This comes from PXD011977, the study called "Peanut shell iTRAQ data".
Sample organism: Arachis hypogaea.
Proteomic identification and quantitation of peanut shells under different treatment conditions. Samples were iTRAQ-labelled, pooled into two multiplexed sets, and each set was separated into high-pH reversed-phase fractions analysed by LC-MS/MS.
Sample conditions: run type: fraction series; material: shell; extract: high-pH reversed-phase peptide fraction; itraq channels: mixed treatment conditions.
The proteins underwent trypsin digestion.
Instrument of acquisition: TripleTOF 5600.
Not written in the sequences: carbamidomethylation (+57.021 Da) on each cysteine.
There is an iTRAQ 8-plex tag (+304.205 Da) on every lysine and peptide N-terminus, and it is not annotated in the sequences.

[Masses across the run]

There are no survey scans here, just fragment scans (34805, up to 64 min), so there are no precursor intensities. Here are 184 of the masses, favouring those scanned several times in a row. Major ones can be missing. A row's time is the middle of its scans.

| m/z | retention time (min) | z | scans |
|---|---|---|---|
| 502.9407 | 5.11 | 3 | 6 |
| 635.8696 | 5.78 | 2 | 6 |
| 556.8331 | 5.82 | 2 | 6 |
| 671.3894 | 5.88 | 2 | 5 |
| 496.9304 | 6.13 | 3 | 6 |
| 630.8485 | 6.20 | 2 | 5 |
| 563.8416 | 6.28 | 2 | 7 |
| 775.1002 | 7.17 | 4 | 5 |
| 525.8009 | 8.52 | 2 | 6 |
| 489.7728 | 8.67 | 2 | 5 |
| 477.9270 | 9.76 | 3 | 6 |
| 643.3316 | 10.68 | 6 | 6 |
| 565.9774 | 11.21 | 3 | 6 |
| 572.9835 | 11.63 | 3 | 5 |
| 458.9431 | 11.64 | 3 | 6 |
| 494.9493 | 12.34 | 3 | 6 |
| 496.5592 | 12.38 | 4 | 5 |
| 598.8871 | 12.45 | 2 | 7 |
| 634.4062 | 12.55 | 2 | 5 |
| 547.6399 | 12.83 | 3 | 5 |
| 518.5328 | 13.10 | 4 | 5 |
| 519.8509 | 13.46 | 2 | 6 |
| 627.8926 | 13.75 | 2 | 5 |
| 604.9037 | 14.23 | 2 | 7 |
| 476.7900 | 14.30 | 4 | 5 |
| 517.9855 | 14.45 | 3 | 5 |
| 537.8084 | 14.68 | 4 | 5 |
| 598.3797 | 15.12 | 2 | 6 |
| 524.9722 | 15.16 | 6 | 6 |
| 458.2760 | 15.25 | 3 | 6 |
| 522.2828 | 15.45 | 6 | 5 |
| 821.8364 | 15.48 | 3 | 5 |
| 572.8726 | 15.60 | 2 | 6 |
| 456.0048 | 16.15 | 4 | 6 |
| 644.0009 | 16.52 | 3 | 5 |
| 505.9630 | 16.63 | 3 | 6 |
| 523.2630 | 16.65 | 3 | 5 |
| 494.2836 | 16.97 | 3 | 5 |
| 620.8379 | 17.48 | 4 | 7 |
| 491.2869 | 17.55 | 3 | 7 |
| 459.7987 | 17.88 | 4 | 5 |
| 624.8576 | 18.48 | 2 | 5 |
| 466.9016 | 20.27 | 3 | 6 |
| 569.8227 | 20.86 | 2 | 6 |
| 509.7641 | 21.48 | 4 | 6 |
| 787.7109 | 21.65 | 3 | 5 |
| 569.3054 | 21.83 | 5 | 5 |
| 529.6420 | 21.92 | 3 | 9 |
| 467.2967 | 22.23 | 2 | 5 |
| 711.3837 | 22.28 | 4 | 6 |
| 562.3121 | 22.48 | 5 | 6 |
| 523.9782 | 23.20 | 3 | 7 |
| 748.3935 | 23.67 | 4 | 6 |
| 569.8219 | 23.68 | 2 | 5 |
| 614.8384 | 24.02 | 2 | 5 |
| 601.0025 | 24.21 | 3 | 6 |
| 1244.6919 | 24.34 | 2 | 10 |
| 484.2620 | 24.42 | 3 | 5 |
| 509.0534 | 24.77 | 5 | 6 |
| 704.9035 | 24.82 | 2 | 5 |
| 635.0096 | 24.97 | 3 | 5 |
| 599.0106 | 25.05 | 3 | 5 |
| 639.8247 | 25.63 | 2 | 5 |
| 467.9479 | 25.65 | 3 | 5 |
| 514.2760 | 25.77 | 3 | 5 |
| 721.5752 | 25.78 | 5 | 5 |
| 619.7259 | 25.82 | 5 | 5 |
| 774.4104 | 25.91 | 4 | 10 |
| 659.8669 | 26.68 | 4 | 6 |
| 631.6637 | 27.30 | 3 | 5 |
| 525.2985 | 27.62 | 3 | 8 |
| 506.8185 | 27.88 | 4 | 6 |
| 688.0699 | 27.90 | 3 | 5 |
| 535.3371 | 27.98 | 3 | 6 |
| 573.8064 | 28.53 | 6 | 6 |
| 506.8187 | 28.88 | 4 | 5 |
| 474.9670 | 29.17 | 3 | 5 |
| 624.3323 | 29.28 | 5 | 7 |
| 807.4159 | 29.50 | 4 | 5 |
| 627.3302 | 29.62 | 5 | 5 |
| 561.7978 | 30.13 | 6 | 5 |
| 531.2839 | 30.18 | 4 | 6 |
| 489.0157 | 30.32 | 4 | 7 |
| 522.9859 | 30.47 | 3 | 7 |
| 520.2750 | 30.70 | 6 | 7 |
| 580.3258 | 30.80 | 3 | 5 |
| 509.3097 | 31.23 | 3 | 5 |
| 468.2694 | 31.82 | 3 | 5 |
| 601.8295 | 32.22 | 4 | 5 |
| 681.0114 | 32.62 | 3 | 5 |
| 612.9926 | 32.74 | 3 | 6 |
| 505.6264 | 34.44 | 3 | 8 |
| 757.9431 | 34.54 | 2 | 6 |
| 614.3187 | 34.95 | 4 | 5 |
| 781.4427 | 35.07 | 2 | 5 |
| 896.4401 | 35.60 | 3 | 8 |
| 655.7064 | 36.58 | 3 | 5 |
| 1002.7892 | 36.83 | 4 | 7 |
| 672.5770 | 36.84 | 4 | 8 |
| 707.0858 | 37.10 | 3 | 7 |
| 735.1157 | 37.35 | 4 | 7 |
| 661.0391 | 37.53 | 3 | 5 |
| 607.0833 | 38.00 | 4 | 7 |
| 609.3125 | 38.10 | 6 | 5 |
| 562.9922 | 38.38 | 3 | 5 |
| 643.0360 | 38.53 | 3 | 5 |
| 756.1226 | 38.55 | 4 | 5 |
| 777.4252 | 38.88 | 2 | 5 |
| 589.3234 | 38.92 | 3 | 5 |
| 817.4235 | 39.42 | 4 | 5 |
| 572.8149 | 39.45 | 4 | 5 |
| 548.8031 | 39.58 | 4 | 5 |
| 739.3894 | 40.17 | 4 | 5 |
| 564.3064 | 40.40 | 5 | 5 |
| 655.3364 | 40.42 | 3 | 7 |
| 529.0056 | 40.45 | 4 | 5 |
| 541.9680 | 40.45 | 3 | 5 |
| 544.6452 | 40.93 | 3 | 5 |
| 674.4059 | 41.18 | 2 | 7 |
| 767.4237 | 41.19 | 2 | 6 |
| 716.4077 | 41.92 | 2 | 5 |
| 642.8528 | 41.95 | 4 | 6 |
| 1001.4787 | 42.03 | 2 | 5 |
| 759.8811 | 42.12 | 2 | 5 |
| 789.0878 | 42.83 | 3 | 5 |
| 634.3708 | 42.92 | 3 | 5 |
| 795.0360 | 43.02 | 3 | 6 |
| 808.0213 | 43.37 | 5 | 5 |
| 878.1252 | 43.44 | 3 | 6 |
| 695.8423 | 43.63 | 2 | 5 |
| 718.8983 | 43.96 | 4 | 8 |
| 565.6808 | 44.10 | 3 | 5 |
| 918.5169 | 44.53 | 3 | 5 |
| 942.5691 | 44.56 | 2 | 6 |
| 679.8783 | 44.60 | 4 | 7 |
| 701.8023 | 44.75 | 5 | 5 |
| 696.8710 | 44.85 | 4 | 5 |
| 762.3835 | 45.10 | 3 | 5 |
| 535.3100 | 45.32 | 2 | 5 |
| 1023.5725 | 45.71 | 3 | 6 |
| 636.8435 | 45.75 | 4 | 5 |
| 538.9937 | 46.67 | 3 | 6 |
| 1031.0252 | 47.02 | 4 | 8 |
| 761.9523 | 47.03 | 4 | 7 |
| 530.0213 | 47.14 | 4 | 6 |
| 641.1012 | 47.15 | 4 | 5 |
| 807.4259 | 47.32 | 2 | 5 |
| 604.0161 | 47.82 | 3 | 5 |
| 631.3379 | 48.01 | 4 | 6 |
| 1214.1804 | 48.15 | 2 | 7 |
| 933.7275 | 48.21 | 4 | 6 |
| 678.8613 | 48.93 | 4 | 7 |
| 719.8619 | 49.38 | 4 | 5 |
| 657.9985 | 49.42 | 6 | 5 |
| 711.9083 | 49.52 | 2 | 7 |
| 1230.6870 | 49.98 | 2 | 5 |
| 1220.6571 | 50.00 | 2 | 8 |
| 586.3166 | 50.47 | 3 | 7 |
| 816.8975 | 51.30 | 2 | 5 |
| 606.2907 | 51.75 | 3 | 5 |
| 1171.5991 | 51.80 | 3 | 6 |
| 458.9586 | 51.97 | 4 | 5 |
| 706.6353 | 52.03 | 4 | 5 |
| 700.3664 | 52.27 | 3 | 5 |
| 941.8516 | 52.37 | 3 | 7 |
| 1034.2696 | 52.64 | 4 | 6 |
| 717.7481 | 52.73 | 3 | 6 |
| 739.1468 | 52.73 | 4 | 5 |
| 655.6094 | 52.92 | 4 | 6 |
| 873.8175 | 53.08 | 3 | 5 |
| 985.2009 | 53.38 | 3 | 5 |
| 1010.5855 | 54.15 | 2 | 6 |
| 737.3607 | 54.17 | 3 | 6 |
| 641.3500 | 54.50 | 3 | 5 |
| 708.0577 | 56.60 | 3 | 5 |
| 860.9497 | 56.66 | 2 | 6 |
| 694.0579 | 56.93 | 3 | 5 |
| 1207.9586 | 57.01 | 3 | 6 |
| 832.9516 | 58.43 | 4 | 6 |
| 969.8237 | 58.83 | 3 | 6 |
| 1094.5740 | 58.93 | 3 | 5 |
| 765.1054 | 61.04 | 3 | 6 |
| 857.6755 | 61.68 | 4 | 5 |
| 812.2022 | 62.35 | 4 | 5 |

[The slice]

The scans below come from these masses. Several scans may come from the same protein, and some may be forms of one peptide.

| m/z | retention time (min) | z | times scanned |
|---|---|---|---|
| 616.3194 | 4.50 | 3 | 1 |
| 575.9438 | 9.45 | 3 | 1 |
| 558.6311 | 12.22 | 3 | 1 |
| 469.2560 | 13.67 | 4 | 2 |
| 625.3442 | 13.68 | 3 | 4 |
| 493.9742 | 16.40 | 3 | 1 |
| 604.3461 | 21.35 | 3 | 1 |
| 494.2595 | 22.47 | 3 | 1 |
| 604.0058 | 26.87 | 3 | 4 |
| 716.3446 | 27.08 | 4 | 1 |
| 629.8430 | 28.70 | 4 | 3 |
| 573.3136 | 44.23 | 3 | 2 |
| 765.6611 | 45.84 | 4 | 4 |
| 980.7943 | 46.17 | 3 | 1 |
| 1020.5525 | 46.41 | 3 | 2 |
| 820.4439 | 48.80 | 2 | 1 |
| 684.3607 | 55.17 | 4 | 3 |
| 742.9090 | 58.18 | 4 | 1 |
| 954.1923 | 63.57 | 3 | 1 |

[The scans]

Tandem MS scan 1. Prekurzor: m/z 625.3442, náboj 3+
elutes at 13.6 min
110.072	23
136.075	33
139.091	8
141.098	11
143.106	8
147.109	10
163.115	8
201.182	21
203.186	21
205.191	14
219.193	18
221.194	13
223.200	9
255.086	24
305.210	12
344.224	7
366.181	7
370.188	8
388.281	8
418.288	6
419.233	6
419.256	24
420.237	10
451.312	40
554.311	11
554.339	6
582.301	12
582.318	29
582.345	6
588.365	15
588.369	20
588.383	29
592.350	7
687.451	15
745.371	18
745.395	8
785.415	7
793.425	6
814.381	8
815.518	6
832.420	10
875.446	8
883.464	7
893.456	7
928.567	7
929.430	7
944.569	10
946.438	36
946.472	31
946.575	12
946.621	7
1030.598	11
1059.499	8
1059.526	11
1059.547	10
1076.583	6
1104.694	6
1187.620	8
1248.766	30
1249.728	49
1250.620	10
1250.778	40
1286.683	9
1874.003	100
Assignments: 451.312: y1 +K, 588.383: y2 +H, 687.451: y3 +V, 344.224: y3^2, 815.518: y4 +Q, 419.256: b1 +N, 582.318: b2 +Y, 745.371: b3 +Y, 832.420: b4 +S, 946.472: b5 +N, 1059.547: b6 +L, 1187.620: b7 +Q, 1286.683: b8 +V, 929.430: b5-NH3, 554.339: a2, 110.072: immonium H, 136.075: immonium Y
Best hit: NYYSNLQVHK
Estimated probability: 99%
Alternatives: -

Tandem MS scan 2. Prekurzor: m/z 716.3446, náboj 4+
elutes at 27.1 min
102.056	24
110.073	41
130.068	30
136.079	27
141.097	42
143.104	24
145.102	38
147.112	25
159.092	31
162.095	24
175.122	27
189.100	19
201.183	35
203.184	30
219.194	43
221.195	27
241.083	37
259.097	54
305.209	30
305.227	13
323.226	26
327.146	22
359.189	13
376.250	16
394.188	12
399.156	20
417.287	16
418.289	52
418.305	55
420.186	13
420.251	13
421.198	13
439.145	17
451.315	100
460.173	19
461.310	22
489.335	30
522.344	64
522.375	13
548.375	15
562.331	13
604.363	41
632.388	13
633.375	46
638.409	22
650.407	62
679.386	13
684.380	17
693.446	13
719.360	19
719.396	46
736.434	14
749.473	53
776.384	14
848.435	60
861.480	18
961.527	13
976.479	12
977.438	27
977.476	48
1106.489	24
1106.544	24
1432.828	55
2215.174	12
Assignments: 451.315: y1 +K, 650.407: y3 +QA, 749.473: y4 +V, 418.305: b1 +L, 489.335: b2 +A, 604.363: b3 +D, 719.396: b4 +D, 848.435: b5 +E, 977.476: b6 +E, 633.375: y3-NH3, 420.186: internal FSNA, 102.056: immonium E
Best hit: LADDEEEETDAGDFSNAVQAK
Estimated probability: 90%
Alternatives: -

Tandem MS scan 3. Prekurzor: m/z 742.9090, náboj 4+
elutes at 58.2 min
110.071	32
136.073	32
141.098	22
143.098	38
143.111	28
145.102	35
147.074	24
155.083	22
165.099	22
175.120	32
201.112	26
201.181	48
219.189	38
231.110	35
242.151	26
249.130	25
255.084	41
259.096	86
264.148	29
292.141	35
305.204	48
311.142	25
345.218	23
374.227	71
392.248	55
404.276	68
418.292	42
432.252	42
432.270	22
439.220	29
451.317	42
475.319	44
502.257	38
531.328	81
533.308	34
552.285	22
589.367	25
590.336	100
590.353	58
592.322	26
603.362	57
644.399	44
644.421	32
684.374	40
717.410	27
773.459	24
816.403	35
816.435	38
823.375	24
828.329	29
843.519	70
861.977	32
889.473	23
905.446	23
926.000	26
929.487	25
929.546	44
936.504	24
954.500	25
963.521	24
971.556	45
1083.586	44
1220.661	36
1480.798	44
Assignments: 175.120: y1 +R, 345.218: y3 +AV, 432.252: y4 +S, 531.328: y5 +V, 644.399: y6 +L, 843.519: y8 +AQ, 971.556: y9 +Q, 404.276: b1 +V, 475.319: b2 +A, 590.353: b3 +D, 816.435: b5 +PE, 1083.586: b8 +LPG, 1220.661: b9 +H, 684.374: b10^2 +F, 1480.798: b11 +L, 861.977: b13^2 +LE, 926.000: b14^2 +Q, 963.521: y17-NH3^2, 292.141: internal PGH, 110.071: immonium H
Best hit: VADPELPGHFLLEQFQAQLVSAVR
Estimated probability: 99%
Alternatives: -

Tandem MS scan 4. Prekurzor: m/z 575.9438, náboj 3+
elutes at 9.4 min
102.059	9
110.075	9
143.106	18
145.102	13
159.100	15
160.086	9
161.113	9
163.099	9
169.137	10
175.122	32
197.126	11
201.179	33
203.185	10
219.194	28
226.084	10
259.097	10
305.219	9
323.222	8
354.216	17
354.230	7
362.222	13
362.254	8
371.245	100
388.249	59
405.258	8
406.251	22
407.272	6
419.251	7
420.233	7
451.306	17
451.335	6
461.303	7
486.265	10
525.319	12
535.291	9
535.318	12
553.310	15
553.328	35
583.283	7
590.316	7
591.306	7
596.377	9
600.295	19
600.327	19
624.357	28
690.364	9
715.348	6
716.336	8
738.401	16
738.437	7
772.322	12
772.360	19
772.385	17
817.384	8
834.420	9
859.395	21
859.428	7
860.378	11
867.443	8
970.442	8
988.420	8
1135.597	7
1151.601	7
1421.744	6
Assignments: 175.122: y1 +R, 371.245: y3 +PV, 486.265: y4 +D, 715.348: y6 +DN, 772.360: y7 +G, 859.395: y8 +S, 988.420: y9 +E, 553.328: b2 +TF, 624.357: b3 +A, 738.401: b4 +N, 867.443: b5 +E, 354.216: y3-NH3, 583.283: y5-NH3, 535.318: b2-H2O, 596.377: a3
Best hit: TFANESGDNDPVR
Estimated probability: 99%
Alternatives: -

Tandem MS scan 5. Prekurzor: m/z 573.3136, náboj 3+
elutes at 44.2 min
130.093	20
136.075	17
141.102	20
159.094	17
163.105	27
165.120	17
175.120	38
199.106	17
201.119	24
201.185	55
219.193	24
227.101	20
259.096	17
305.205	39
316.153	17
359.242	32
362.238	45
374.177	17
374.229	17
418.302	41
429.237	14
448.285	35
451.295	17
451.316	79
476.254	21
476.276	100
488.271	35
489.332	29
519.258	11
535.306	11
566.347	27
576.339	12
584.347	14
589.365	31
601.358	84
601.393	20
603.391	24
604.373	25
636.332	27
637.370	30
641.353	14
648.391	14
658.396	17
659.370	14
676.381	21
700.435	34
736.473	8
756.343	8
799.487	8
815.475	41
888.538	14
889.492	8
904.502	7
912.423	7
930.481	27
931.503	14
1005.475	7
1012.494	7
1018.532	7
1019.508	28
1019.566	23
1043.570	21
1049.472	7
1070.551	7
Assignments: 175.120: y1 +R, 359.242: y3 +AI, 700.435: y6 +LVE, 362.238: b1 +G, 476.276: b3 +GG, 589.365: b4 +I, 889.492: b6 +WN, 1018.532: b7 +E, 641.353: y11-H2O^2, 448.285: a3, 159.094: immonium W
Best hit: GGGIWNELVEAIR
Estimated probability: 65%
Alternatives: -

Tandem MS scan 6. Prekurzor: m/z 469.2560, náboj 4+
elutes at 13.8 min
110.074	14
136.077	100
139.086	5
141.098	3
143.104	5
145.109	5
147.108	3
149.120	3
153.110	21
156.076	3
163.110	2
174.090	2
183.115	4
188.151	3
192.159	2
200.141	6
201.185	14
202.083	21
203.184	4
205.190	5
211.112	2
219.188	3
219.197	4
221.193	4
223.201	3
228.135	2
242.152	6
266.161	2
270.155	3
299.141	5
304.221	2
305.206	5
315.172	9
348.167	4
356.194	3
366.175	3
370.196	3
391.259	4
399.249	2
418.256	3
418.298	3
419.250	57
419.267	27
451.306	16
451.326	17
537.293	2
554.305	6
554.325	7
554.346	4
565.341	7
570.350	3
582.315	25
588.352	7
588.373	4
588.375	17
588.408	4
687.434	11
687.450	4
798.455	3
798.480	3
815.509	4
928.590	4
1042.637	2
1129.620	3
Same neutral mass as scan 1, in a different charge state and at about the same time. Shared peaks include scan 1's b1, b2, y2, y3 and y4.
Assignments: 451.326: y1 +K, 588.375: y2 +H, 687.450: y3 +V, 815.509: y4 +Q, 928.590: y5 +L, 1042.637: y6 +N, 565.341: y7^2 +S, 419.250: b1 +N, 582.315: b2 +Y, 798.480: y4-NH3, 391.259: a1, 554.325: a2, 174.090: internal SN-CO, 200.141: internal NL-CO, 202.083: internal SN, 228.135: internal NL, 242.152: internal LQ, 356.194: internal NLQ, 110.074: immonium H, 136.077: immonium Y
Best hit: NYYSNLQVHK
Estimated probability: 99%
Alternatives: -

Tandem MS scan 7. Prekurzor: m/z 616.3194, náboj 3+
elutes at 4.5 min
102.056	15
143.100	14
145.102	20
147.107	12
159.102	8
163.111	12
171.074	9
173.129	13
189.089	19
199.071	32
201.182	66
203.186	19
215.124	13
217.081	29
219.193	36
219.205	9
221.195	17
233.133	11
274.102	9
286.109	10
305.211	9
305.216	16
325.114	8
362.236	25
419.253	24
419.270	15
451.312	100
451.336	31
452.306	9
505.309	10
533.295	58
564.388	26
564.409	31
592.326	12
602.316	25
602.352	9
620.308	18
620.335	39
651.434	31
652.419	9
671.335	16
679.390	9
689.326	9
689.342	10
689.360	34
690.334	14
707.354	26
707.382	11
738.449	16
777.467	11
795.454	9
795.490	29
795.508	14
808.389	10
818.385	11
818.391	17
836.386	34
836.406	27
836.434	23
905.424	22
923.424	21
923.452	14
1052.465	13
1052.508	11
Assignments: 451.312: y1 +K, 564.409: y2 +I, 651.434: y3 +S, 795.490: y5 +GS, 362.236: b1 +G, 419.253: b2 +G, 533.295: b3 +N, 620.335: b4 +S, 707.354: b5 +S, 836.406: b6 +E, 923.424: b7 +S, 1052.465: b8 +E, 777.467: y5-H2O, 602.316: b4-H2O, 689.360: b5-H2O, 690.334: b5-NH3, 818.391: b6-H2O, 905.424: b7-H2O, 505.309: a3, 199.071: internal SE-H2O, 217.081: internal SE, 274.102: internal SEG, 102.056: immonium E, 305.211: whole tag
Best hit: GGNSSESEGSSIK
Estimated probability: 99%
Alternatives: -

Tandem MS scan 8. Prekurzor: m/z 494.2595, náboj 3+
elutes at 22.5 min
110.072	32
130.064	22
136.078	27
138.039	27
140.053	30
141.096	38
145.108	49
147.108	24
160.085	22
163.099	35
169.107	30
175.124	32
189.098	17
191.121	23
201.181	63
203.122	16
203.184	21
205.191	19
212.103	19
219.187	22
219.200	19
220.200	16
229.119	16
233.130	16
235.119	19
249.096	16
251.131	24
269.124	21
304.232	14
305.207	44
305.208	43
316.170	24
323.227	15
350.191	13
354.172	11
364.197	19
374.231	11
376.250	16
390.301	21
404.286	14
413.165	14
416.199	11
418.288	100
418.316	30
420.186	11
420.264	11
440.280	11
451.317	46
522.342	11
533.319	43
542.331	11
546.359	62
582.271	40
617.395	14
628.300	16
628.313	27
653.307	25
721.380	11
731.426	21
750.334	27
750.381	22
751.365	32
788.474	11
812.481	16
Assignments: 582.271: y4, 653.307: y5 +A, 546.359: b2 +LQ, 617.395: b3 +A, 731.426: b4 +N, 390.301: a1
Best hit: LQANPAFMER
Estimated probability: 55%
Alternatives: -

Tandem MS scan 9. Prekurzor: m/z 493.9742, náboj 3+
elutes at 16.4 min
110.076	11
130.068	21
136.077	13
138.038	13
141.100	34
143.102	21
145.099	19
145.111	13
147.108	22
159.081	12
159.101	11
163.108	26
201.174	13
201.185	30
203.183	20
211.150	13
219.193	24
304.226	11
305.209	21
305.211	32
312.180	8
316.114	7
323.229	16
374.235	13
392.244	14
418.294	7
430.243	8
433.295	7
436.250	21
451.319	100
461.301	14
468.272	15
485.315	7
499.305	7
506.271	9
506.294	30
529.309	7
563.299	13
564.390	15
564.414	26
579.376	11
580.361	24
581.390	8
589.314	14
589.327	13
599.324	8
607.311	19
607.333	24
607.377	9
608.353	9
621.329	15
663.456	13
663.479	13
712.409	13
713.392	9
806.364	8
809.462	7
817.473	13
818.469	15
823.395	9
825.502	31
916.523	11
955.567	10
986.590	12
Assignments: 451.319: y1 +K, 663.479: y3 +VL, 392.244: b1 +S, 506.294: b2 +N, 607.333: b3 +T, 817.473: b5 +PL, 916.523: b6 +V, 589.327: b3-H2O, 305.211: whole tag
Best hit: SNTPLVLK
Estimated probability: 80%
Alternatives: -

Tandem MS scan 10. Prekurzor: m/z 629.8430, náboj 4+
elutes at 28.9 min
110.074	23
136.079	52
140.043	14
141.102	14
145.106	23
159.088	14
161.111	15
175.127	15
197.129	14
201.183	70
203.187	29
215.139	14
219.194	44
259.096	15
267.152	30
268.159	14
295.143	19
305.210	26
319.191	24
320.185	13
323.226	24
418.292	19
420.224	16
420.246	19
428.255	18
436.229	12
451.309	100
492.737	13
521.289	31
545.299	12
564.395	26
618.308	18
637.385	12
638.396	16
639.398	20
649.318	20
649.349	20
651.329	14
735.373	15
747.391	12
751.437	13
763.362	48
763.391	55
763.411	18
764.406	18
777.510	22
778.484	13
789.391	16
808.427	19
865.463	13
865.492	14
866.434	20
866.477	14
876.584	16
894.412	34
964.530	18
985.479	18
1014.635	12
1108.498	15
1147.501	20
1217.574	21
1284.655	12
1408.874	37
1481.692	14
Assignments: 451.309: y1 +K, 564.395: y2 +L, 777.510: y4 +VN, 876.584: y5 +V, 1408.874: y10, 420.246: b1 +D, 521.289: b2 +T, 649.349: b4 +AG, 763.391: b5 +N, 894.412: b6 +M, 866.434: a6, 436.229: internal VAQH, 110.074: immonium H
Best hit: DTAGNMVDPVAQHVVNLK
Estimated probability: 75%
Alternatives: -

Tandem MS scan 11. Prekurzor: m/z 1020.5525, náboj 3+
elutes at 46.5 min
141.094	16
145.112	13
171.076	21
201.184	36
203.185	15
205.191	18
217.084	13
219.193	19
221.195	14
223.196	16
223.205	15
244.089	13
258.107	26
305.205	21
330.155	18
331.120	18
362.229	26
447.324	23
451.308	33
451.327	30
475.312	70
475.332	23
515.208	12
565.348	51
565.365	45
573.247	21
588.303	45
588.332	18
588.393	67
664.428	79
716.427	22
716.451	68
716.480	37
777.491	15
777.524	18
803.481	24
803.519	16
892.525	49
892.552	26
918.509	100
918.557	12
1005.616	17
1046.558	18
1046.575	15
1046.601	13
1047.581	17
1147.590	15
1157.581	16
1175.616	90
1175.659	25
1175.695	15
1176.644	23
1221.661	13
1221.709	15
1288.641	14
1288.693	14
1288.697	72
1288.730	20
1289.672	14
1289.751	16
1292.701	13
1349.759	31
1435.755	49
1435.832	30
Assignments: 451.327: y1 +K, 565.365: y2 +N, 664.428: y3 +V, 777.524: y4 +I, 892.552: y5 +D, 1005.616: y6 +I, 1221.709: y8 +DT, 1349.759: y10 +GA, 362.229: b1 +G, 475.312: b2 +L, 588.393: b3 +L, 716.451: b4 +Q, 803.481: b5 +S, 918.509: b6 +D, 1046.575: b7 +Q, 1175.616: b8 +E, 1288.697: b9 +L, 1435.755: b10 +F, 447.324: a2, 258.107: internal QE, 331.120: internal QSD, 1047.581: b7 iso1
Best hit: GLLQSDQELFSTSGADTIDIVNK
Estimated probability: 99%
Alternatives: -

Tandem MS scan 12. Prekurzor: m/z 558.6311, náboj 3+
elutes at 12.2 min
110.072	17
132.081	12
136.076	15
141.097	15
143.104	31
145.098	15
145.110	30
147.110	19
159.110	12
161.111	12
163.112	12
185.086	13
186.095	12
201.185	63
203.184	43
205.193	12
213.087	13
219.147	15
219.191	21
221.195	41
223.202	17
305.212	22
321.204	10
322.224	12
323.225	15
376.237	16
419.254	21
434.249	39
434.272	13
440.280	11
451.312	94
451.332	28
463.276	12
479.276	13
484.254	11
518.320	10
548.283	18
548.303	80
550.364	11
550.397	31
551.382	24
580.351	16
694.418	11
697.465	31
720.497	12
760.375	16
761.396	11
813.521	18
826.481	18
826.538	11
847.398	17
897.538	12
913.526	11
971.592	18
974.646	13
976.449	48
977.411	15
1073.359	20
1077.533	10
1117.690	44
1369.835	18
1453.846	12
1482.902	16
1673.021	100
Assignments: 451.312: y1 +K, 550.397: y2 +V, 697.465: y3 +F, 913.526: y5 +SE, 434.249: b1 +E, 548.303: b2 +N, 760.375: b4 +PD, 847.398: b5 +S, 976.449: b6 +E, 305.212: whole tag
Best hit: ENPDSEFVK selected as M+1
Estimated probability: 99%
Alternatives: -

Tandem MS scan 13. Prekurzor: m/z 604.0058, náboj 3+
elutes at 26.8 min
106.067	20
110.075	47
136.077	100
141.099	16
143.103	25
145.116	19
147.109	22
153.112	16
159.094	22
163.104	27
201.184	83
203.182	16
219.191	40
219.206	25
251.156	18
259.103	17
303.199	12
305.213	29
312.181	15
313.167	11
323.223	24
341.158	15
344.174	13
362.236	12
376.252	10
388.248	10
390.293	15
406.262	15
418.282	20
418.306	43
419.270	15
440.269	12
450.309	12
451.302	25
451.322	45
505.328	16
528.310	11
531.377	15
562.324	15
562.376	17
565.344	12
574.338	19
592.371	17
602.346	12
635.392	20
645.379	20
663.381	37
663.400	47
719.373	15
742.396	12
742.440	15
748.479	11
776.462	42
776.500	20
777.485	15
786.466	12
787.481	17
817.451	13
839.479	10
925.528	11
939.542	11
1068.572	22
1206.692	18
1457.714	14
Assignments: 451.322: y1 +K, 742.440: y3 +YQ, 505.328: b2 +IS, 592.371: b3 +S, 663.400: b4 +A, 939.542: b6 +LY, 1068.572: b7 +E, 645.379: b4-H2O, 136.077: immonium Y, 305.213: whole tag
Best hit: ISSALYEYQK
Estimated probability: 98%
Alternatives: -

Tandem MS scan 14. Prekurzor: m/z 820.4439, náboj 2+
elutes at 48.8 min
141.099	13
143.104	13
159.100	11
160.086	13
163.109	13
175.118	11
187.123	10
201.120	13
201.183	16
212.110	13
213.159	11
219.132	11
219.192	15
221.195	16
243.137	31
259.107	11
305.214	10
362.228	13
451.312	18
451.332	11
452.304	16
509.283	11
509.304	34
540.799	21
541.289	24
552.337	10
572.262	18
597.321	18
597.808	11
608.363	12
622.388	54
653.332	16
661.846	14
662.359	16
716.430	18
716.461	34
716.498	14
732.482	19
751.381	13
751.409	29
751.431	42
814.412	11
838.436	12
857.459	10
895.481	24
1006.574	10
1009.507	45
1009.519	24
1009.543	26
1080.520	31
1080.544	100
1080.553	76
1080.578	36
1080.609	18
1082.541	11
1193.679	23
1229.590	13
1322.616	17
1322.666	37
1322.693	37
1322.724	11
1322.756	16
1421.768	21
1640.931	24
Assignments: 219.132: y2 +LS, 362.228: b1 +G, 509.304: b2 +F, 622.388: b3 +L, 751.431: b4 +E, 895.481: b6 +SG, 1009.519: b7 +N, 1080.553: b8 +A, 1322.693: b10 +LE, 1421.768: b11 +V, 201.120: y2-H2O, 305.214: whole tag
Best hit: GFLESGNALEVLS
Estimated probability: 99%
Alternatives: -

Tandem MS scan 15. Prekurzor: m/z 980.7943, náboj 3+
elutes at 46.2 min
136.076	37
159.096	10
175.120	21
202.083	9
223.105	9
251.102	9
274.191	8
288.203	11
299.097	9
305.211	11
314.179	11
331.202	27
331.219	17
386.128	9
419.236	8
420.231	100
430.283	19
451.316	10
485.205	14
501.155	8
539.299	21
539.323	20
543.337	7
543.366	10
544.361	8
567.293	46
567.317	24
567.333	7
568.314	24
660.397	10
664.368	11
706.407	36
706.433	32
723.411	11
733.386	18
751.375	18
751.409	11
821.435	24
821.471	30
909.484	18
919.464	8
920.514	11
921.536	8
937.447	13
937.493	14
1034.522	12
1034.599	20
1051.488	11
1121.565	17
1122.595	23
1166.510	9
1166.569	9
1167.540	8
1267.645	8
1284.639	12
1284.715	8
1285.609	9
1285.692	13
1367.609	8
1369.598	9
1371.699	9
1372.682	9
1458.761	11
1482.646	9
Assignments: 175.120: y1 +R, 274.191: y2 +V, 331.202: y3 +G, 430.283: y4 +V, 543.366: y5 +L, 706.433: y6 +Y, 821.471: y7 +D, 920.514: y8 +V, 1284.639: y11 +YSN, 1371.699: y12 +S, 1458.761: y13 +S, 567.317: b2 +DF, 664.368: b3 +P, 751.409: b4 +S, 937.493: b5 +W, 1166.569: b7 +ND, 1482.646: b10 +SDN, 314.179: y3-NH3, 1267.645: y11-NH3, 733.386: b4-H2O, 919.464: b5-H2O, 539.323: a2, 909.484: a5, 136.076: immonium Y, 159.096: immonium W
Best hit: DFPSWNDSDNSSYSNVDYLVGVR
Estimated probability: 99%
Alternatives: -

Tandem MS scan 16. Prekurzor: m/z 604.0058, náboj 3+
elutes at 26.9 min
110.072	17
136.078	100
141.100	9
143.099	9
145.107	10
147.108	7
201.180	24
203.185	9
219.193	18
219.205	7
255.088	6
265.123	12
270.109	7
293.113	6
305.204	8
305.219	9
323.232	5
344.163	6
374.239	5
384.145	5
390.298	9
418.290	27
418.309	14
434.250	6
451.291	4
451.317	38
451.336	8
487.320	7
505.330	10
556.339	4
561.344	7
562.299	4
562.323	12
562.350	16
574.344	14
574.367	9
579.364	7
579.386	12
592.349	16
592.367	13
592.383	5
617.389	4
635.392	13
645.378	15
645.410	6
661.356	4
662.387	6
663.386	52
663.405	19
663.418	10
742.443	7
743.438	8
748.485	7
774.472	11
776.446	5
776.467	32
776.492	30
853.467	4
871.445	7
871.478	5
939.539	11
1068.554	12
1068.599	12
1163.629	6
The same precursor as scan 13 and at about the same time. The peaks in common include scan 13's b2, b3, b4, b6, y1 and y3.
Assignments: 451.317: y1 +K, 579.386: y2 +Q, 742.443: y3 +Y, 871.478: y4 +E, 418.290: b1 +I, 505.330: b2 +S, 592.367: b3 +S, 663.405: b4 +A, 776.492: b5 +L, 939.539: b6 +Y, 1068.599: b7 +E, 562.350: y2-NH3, 853.467: y4-H2O, 487.320: b2-H2O, 574.344: b3-H2O, 645.378: b4-H2O, 390.298: a1, 748.485: a5, 293.113: internal YE, 136.078: immonium Y
Best hit: ISSALYEYQK
Estimated probability: 99%
Alternatives: -

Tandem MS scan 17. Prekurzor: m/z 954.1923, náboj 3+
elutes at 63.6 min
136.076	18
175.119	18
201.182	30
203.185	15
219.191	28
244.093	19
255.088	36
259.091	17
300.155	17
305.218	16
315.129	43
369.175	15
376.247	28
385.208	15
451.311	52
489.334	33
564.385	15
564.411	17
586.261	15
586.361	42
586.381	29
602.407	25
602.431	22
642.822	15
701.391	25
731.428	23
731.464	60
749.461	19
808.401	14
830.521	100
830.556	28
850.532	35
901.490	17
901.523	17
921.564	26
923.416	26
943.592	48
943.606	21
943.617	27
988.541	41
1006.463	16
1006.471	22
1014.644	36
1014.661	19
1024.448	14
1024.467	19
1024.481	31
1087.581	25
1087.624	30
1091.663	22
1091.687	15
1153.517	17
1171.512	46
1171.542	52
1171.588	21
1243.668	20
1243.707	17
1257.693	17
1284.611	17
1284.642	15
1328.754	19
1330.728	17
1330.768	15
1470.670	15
Assignments: 175.119: y1 +R, 586.361: y5, 701.391: y6 +D, 901.523: y8 +SI, 988.541: y9 +S, 1087.624: y10 +V, 1243.707: y12 +GV, 1330.728: y13 +S, 376.247: b1 +A, 489.334: b2 +L, 602.407: b3 +I, 731.464: b4 +E, 830.521: b5 +V, 943.617: b6 +I, 1014.644: b7 +A, 1328.754: b10 +QDA, 300.155: internal IDA, 315.129: internal AQD
Best hit: ALIEVIAQDAMASGVVSSIDALNLR
Estimated probability: 99%
Alternatives: -

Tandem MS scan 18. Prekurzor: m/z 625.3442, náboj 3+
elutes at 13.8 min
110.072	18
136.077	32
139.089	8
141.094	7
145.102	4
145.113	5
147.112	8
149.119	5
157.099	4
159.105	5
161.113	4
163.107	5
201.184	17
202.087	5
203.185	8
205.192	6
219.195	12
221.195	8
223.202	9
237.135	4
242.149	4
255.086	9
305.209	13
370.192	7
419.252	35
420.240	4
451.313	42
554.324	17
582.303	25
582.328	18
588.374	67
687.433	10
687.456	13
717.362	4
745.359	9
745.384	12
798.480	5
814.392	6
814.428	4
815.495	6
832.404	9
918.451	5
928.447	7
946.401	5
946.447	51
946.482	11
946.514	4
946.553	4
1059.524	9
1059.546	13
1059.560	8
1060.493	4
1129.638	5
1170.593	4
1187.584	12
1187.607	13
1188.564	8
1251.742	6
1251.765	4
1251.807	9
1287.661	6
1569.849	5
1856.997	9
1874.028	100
The same precursor as scan 1 and at about the same time. The peaks in common include that scan's b2, b3, b4, b6, b7, y1, y2 and y3.
Assignments: 451.313: y1 +K, 588.374: y2 +H, 687.456: y3 +V, 815.495: y4 +Q, 419.252: b1 +N, 582.328: b2 +Y, 745.384: b3 +Y, 832.404: b4 +S, 946.447: b5 +N, 1059.546: b6 +L, 1187.607: b7 +Q, 798.480: y4-NH3, 814.392: b4-H2O, 928.447: b5-H2O, 1170.593: b7-NH3, 554.324: a2, 1874.028: precursor, 237.135: internal VH, 242.149: internal LQ, 110.072: immonium H, 136.077: immonium Y, 305.209: whole tag
Best hit: NYYSNLQVHK
Estimated probability: 99%
Alternatives: -

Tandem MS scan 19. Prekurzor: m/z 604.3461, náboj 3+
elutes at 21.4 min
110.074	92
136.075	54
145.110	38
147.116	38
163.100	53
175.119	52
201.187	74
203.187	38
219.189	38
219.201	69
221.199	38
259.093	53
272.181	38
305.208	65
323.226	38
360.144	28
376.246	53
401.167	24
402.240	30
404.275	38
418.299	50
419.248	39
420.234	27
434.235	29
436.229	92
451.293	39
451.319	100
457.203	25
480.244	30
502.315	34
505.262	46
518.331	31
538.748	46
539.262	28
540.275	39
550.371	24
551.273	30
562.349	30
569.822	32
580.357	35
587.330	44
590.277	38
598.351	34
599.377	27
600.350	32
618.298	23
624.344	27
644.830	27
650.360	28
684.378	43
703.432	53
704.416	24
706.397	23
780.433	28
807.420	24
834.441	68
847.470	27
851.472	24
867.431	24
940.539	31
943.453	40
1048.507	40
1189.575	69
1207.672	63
Assignments: none made
Best hit: none found

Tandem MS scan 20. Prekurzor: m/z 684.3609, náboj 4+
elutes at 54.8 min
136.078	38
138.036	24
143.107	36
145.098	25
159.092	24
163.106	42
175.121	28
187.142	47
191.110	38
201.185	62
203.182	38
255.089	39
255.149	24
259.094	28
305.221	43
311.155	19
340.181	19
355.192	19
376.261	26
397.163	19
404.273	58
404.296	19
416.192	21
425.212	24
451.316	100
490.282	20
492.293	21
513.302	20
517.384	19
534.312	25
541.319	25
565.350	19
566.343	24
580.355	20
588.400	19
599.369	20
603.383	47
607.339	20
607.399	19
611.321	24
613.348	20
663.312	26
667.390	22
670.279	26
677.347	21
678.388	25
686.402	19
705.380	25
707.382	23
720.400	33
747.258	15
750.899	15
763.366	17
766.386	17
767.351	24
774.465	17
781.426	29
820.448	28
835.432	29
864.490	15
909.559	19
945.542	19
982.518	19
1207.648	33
Assignments: none made
Best hit: no reliable match

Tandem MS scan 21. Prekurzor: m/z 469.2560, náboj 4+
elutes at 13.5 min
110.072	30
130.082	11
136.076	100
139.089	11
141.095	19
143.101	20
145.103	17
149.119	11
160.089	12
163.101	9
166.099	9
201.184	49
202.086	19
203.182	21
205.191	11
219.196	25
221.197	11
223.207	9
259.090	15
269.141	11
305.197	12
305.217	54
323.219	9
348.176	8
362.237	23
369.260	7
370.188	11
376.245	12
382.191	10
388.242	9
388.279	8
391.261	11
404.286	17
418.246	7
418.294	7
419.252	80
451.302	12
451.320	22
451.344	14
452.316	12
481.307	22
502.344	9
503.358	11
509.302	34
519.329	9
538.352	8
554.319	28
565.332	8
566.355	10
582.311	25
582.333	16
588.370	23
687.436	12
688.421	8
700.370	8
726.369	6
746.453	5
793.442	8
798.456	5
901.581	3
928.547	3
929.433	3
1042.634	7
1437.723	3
Same precursor as scan 6 and at about the same time. Shared peaks include scan 6's b1, b2, y1, y2, y3, y6 and y7^2.
Assignments: 451.320: y1 +K, 588.370: y2 +H, 687.436: y3 +V, 1042.634: y6 +NLQ, 565.332: y7^2 +S, 419.252: b1 +N, 582.311: b2 +Y, 798.456: y4-NH3, 929.433: b5-NH3, 391.261: a1, 554.319: a2, 110.072: immonium H, 136.076: immonium Y
Best hit: NYYSNLQVHK
Estimated probability: 99%
Alternatives: -

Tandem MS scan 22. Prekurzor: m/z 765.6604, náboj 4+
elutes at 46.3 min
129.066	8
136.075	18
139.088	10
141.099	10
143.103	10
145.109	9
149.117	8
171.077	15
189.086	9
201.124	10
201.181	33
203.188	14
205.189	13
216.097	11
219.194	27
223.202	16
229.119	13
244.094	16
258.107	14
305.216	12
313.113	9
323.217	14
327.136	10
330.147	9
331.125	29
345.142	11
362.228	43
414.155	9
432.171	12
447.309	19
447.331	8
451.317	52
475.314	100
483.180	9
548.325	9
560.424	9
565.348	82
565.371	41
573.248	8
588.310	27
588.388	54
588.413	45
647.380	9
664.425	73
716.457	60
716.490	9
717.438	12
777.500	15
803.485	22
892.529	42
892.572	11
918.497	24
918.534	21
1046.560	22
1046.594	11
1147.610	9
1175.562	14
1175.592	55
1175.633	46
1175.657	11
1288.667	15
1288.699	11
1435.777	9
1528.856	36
Same neutral mass as scan 11, at another charge and at about the same time. Recurring here: scan 11's b5, b7, b8, b9, b10, y1, y2 and y3.
Assignments: 451.317: y1 +K, 565.371: y2 +N, 664.425: y3 +V, 777.500: y4 +I, 892.529: y5 +D, 362.228: b1 +G, 475.314: b2 +L, 588.413: b3 +L, 716.457: b4 +Q, 803.485: b5 +S, 918.534: b6 +D, 1046.594: b7 +Q, 1175.633: b8 +E, 1288.699: b9 +L, 1435.777: b10 +F, 548.325: y2-NH3, 447.331: a2, 129.066: internal GA, 171.077: internal ST-H2O, 189.086: internal ST, 201.124: internal ID-CO, 216.097: internal QS, 229.119: internal ID, 244.094: internal DQ, 258.107: internal QE, 313.113: internal QSD-H2O, 331.125: internal QSD, 345.142: internal GADT
Best hit: GLLQSDQELFSTSGADTIDIVNK
Estimated probability: 99%
Alternatives: -

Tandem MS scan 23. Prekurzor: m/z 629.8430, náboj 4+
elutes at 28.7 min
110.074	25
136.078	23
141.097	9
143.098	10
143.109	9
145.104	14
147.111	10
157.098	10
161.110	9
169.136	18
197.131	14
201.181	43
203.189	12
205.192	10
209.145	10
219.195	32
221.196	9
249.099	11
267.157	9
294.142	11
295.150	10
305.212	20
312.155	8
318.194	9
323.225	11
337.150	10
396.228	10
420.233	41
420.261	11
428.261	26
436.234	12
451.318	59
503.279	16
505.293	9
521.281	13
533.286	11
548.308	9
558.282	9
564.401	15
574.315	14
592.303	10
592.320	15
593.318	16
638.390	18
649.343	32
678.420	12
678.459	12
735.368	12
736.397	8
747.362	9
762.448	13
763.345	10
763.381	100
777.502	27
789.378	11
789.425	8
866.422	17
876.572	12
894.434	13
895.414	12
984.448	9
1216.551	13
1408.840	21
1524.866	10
Assignments: 451.318: y1 +K, 564.401: y2 +L, 678.459: y3 +N, 777.502: y4 +V, 876.572: y5 +V, 1408.840: y10, 762.448: y11^2 +D, 420.233: b1 +D, 521.281: b2 +T, 592.320: b3 +A, 649.343: b4 +G, 763.381: b5 +N, 894.434: b6 +M, 503.279: b2-H2O, 574.315: b3-H2O, 866.422: a6, 312.155: internal VDP, 110.074: immonium H, 305.212: whole tag
Best hit: DTAGNMVDPVAQHVVNLK
Estimated probability: 75%
Alternatives: -

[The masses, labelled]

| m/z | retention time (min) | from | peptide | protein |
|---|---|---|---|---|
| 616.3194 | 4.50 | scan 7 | GGNSSESEGSSIK | accD2 |
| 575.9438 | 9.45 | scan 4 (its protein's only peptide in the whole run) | TFANESGDNDPVR | TFIIB-type domain-containing protein (A0A445CLT4) (rests on one peptide) |
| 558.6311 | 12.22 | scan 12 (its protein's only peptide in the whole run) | ENPDSEFVK selected as M+1 | Beta-glucosidase (A0A444ZDQ2) (rests on one peptide) |
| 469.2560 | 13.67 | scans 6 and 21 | NYYSNLQVHK | peroxidase (A0A445DIV1) |
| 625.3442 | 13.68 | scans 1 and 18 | NYYSNLQVHK | peroxidase (A0A445DIV1) |
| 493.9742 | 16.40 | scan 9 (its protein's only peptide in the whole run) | SNTPLVLK (uncertain) | ABC-type xenobiotic transporter (A0A445DIM0), if the peptide is right (rests on one peptide) |
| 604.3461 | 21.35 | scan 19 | not assigned | - |
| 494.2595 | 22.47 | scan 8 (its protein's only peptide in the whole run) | LQANPAFMER (uncertain) | Small ribosomal subunit protein mS35 mitochondrial conserved domain-containing protein (A0A445DLP5), if the peptide is right (rests on one peptide) |
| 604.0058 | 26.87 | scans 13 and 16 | ISSALYEYQK | accD2 |
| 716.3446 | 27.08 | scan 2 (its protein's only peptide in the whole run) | LADDEEEETDAGDFSNAVQAK | SURP and G-patch domain-containing protein 1-like protein (A0A444XYS0) (rests on one peptide) |
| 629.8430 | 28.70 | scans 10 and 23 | DTAGNMVDPVAQHVVNLK (uncertain) | - |
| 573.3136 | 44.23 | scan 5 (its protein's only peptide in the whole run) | GGGIWNELVEAIR (uncertain) | TMV resistance protein N (A0A6B9V4G5), if the peptide is right (rests on one peptide) |
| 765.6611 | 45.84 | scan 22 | GLLQSDQELFSTSGADTIDIVNK | peroxidase (A0A445DIV1) |
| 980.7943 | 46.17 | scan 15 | DFPSWNDSDNSSYSNVDYLVGVR | accD2 |
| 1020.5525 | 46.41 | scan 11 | GLLQSDQELFSTSGADTIDIVNK | peroxidase (A0A445DIV1) |
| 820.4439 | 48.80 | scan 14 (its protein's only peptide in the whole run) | GFLESGNALEVLS | Putative inactive ATP-dependent zinc metalloprotease FTSHI 5 (A0A6B9VA86) (rests on one peptide) |
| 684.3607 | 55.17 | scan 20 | not assigned | - |
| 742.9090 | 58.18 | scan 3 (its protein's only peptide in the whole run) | VADPELPGHFLLEQFQAQLVSAVR | HEAT repeat-containing protein 5B (A0A445D9W0) (rests on one peptide) |
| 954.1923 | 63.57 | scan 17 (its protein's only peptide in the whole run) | ALIEVIAQDAMASGVVSSIDALNLR | Non-structural maintenance of chromosomes element 1 homolog (A0A445AFU8) (rests on one peptide) |

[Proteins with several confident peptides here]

- Scans 1, 6, 11, 18, 21 and 22: 2 peptides of peroxidase (Ahy_A04g020868, A0A445DIV1). These scans cover residues 258-290 of its 1189 residues.
- Scans 7, 13, 15 and 16: 3 peptides of Acetyl-coenzyme A carboxylase carboxyl transferase subunit beta, chloroplastic (accD2, E6Y6S1). These scans cover residues 48-70, 191-203 and 389-398 of its 492 residues.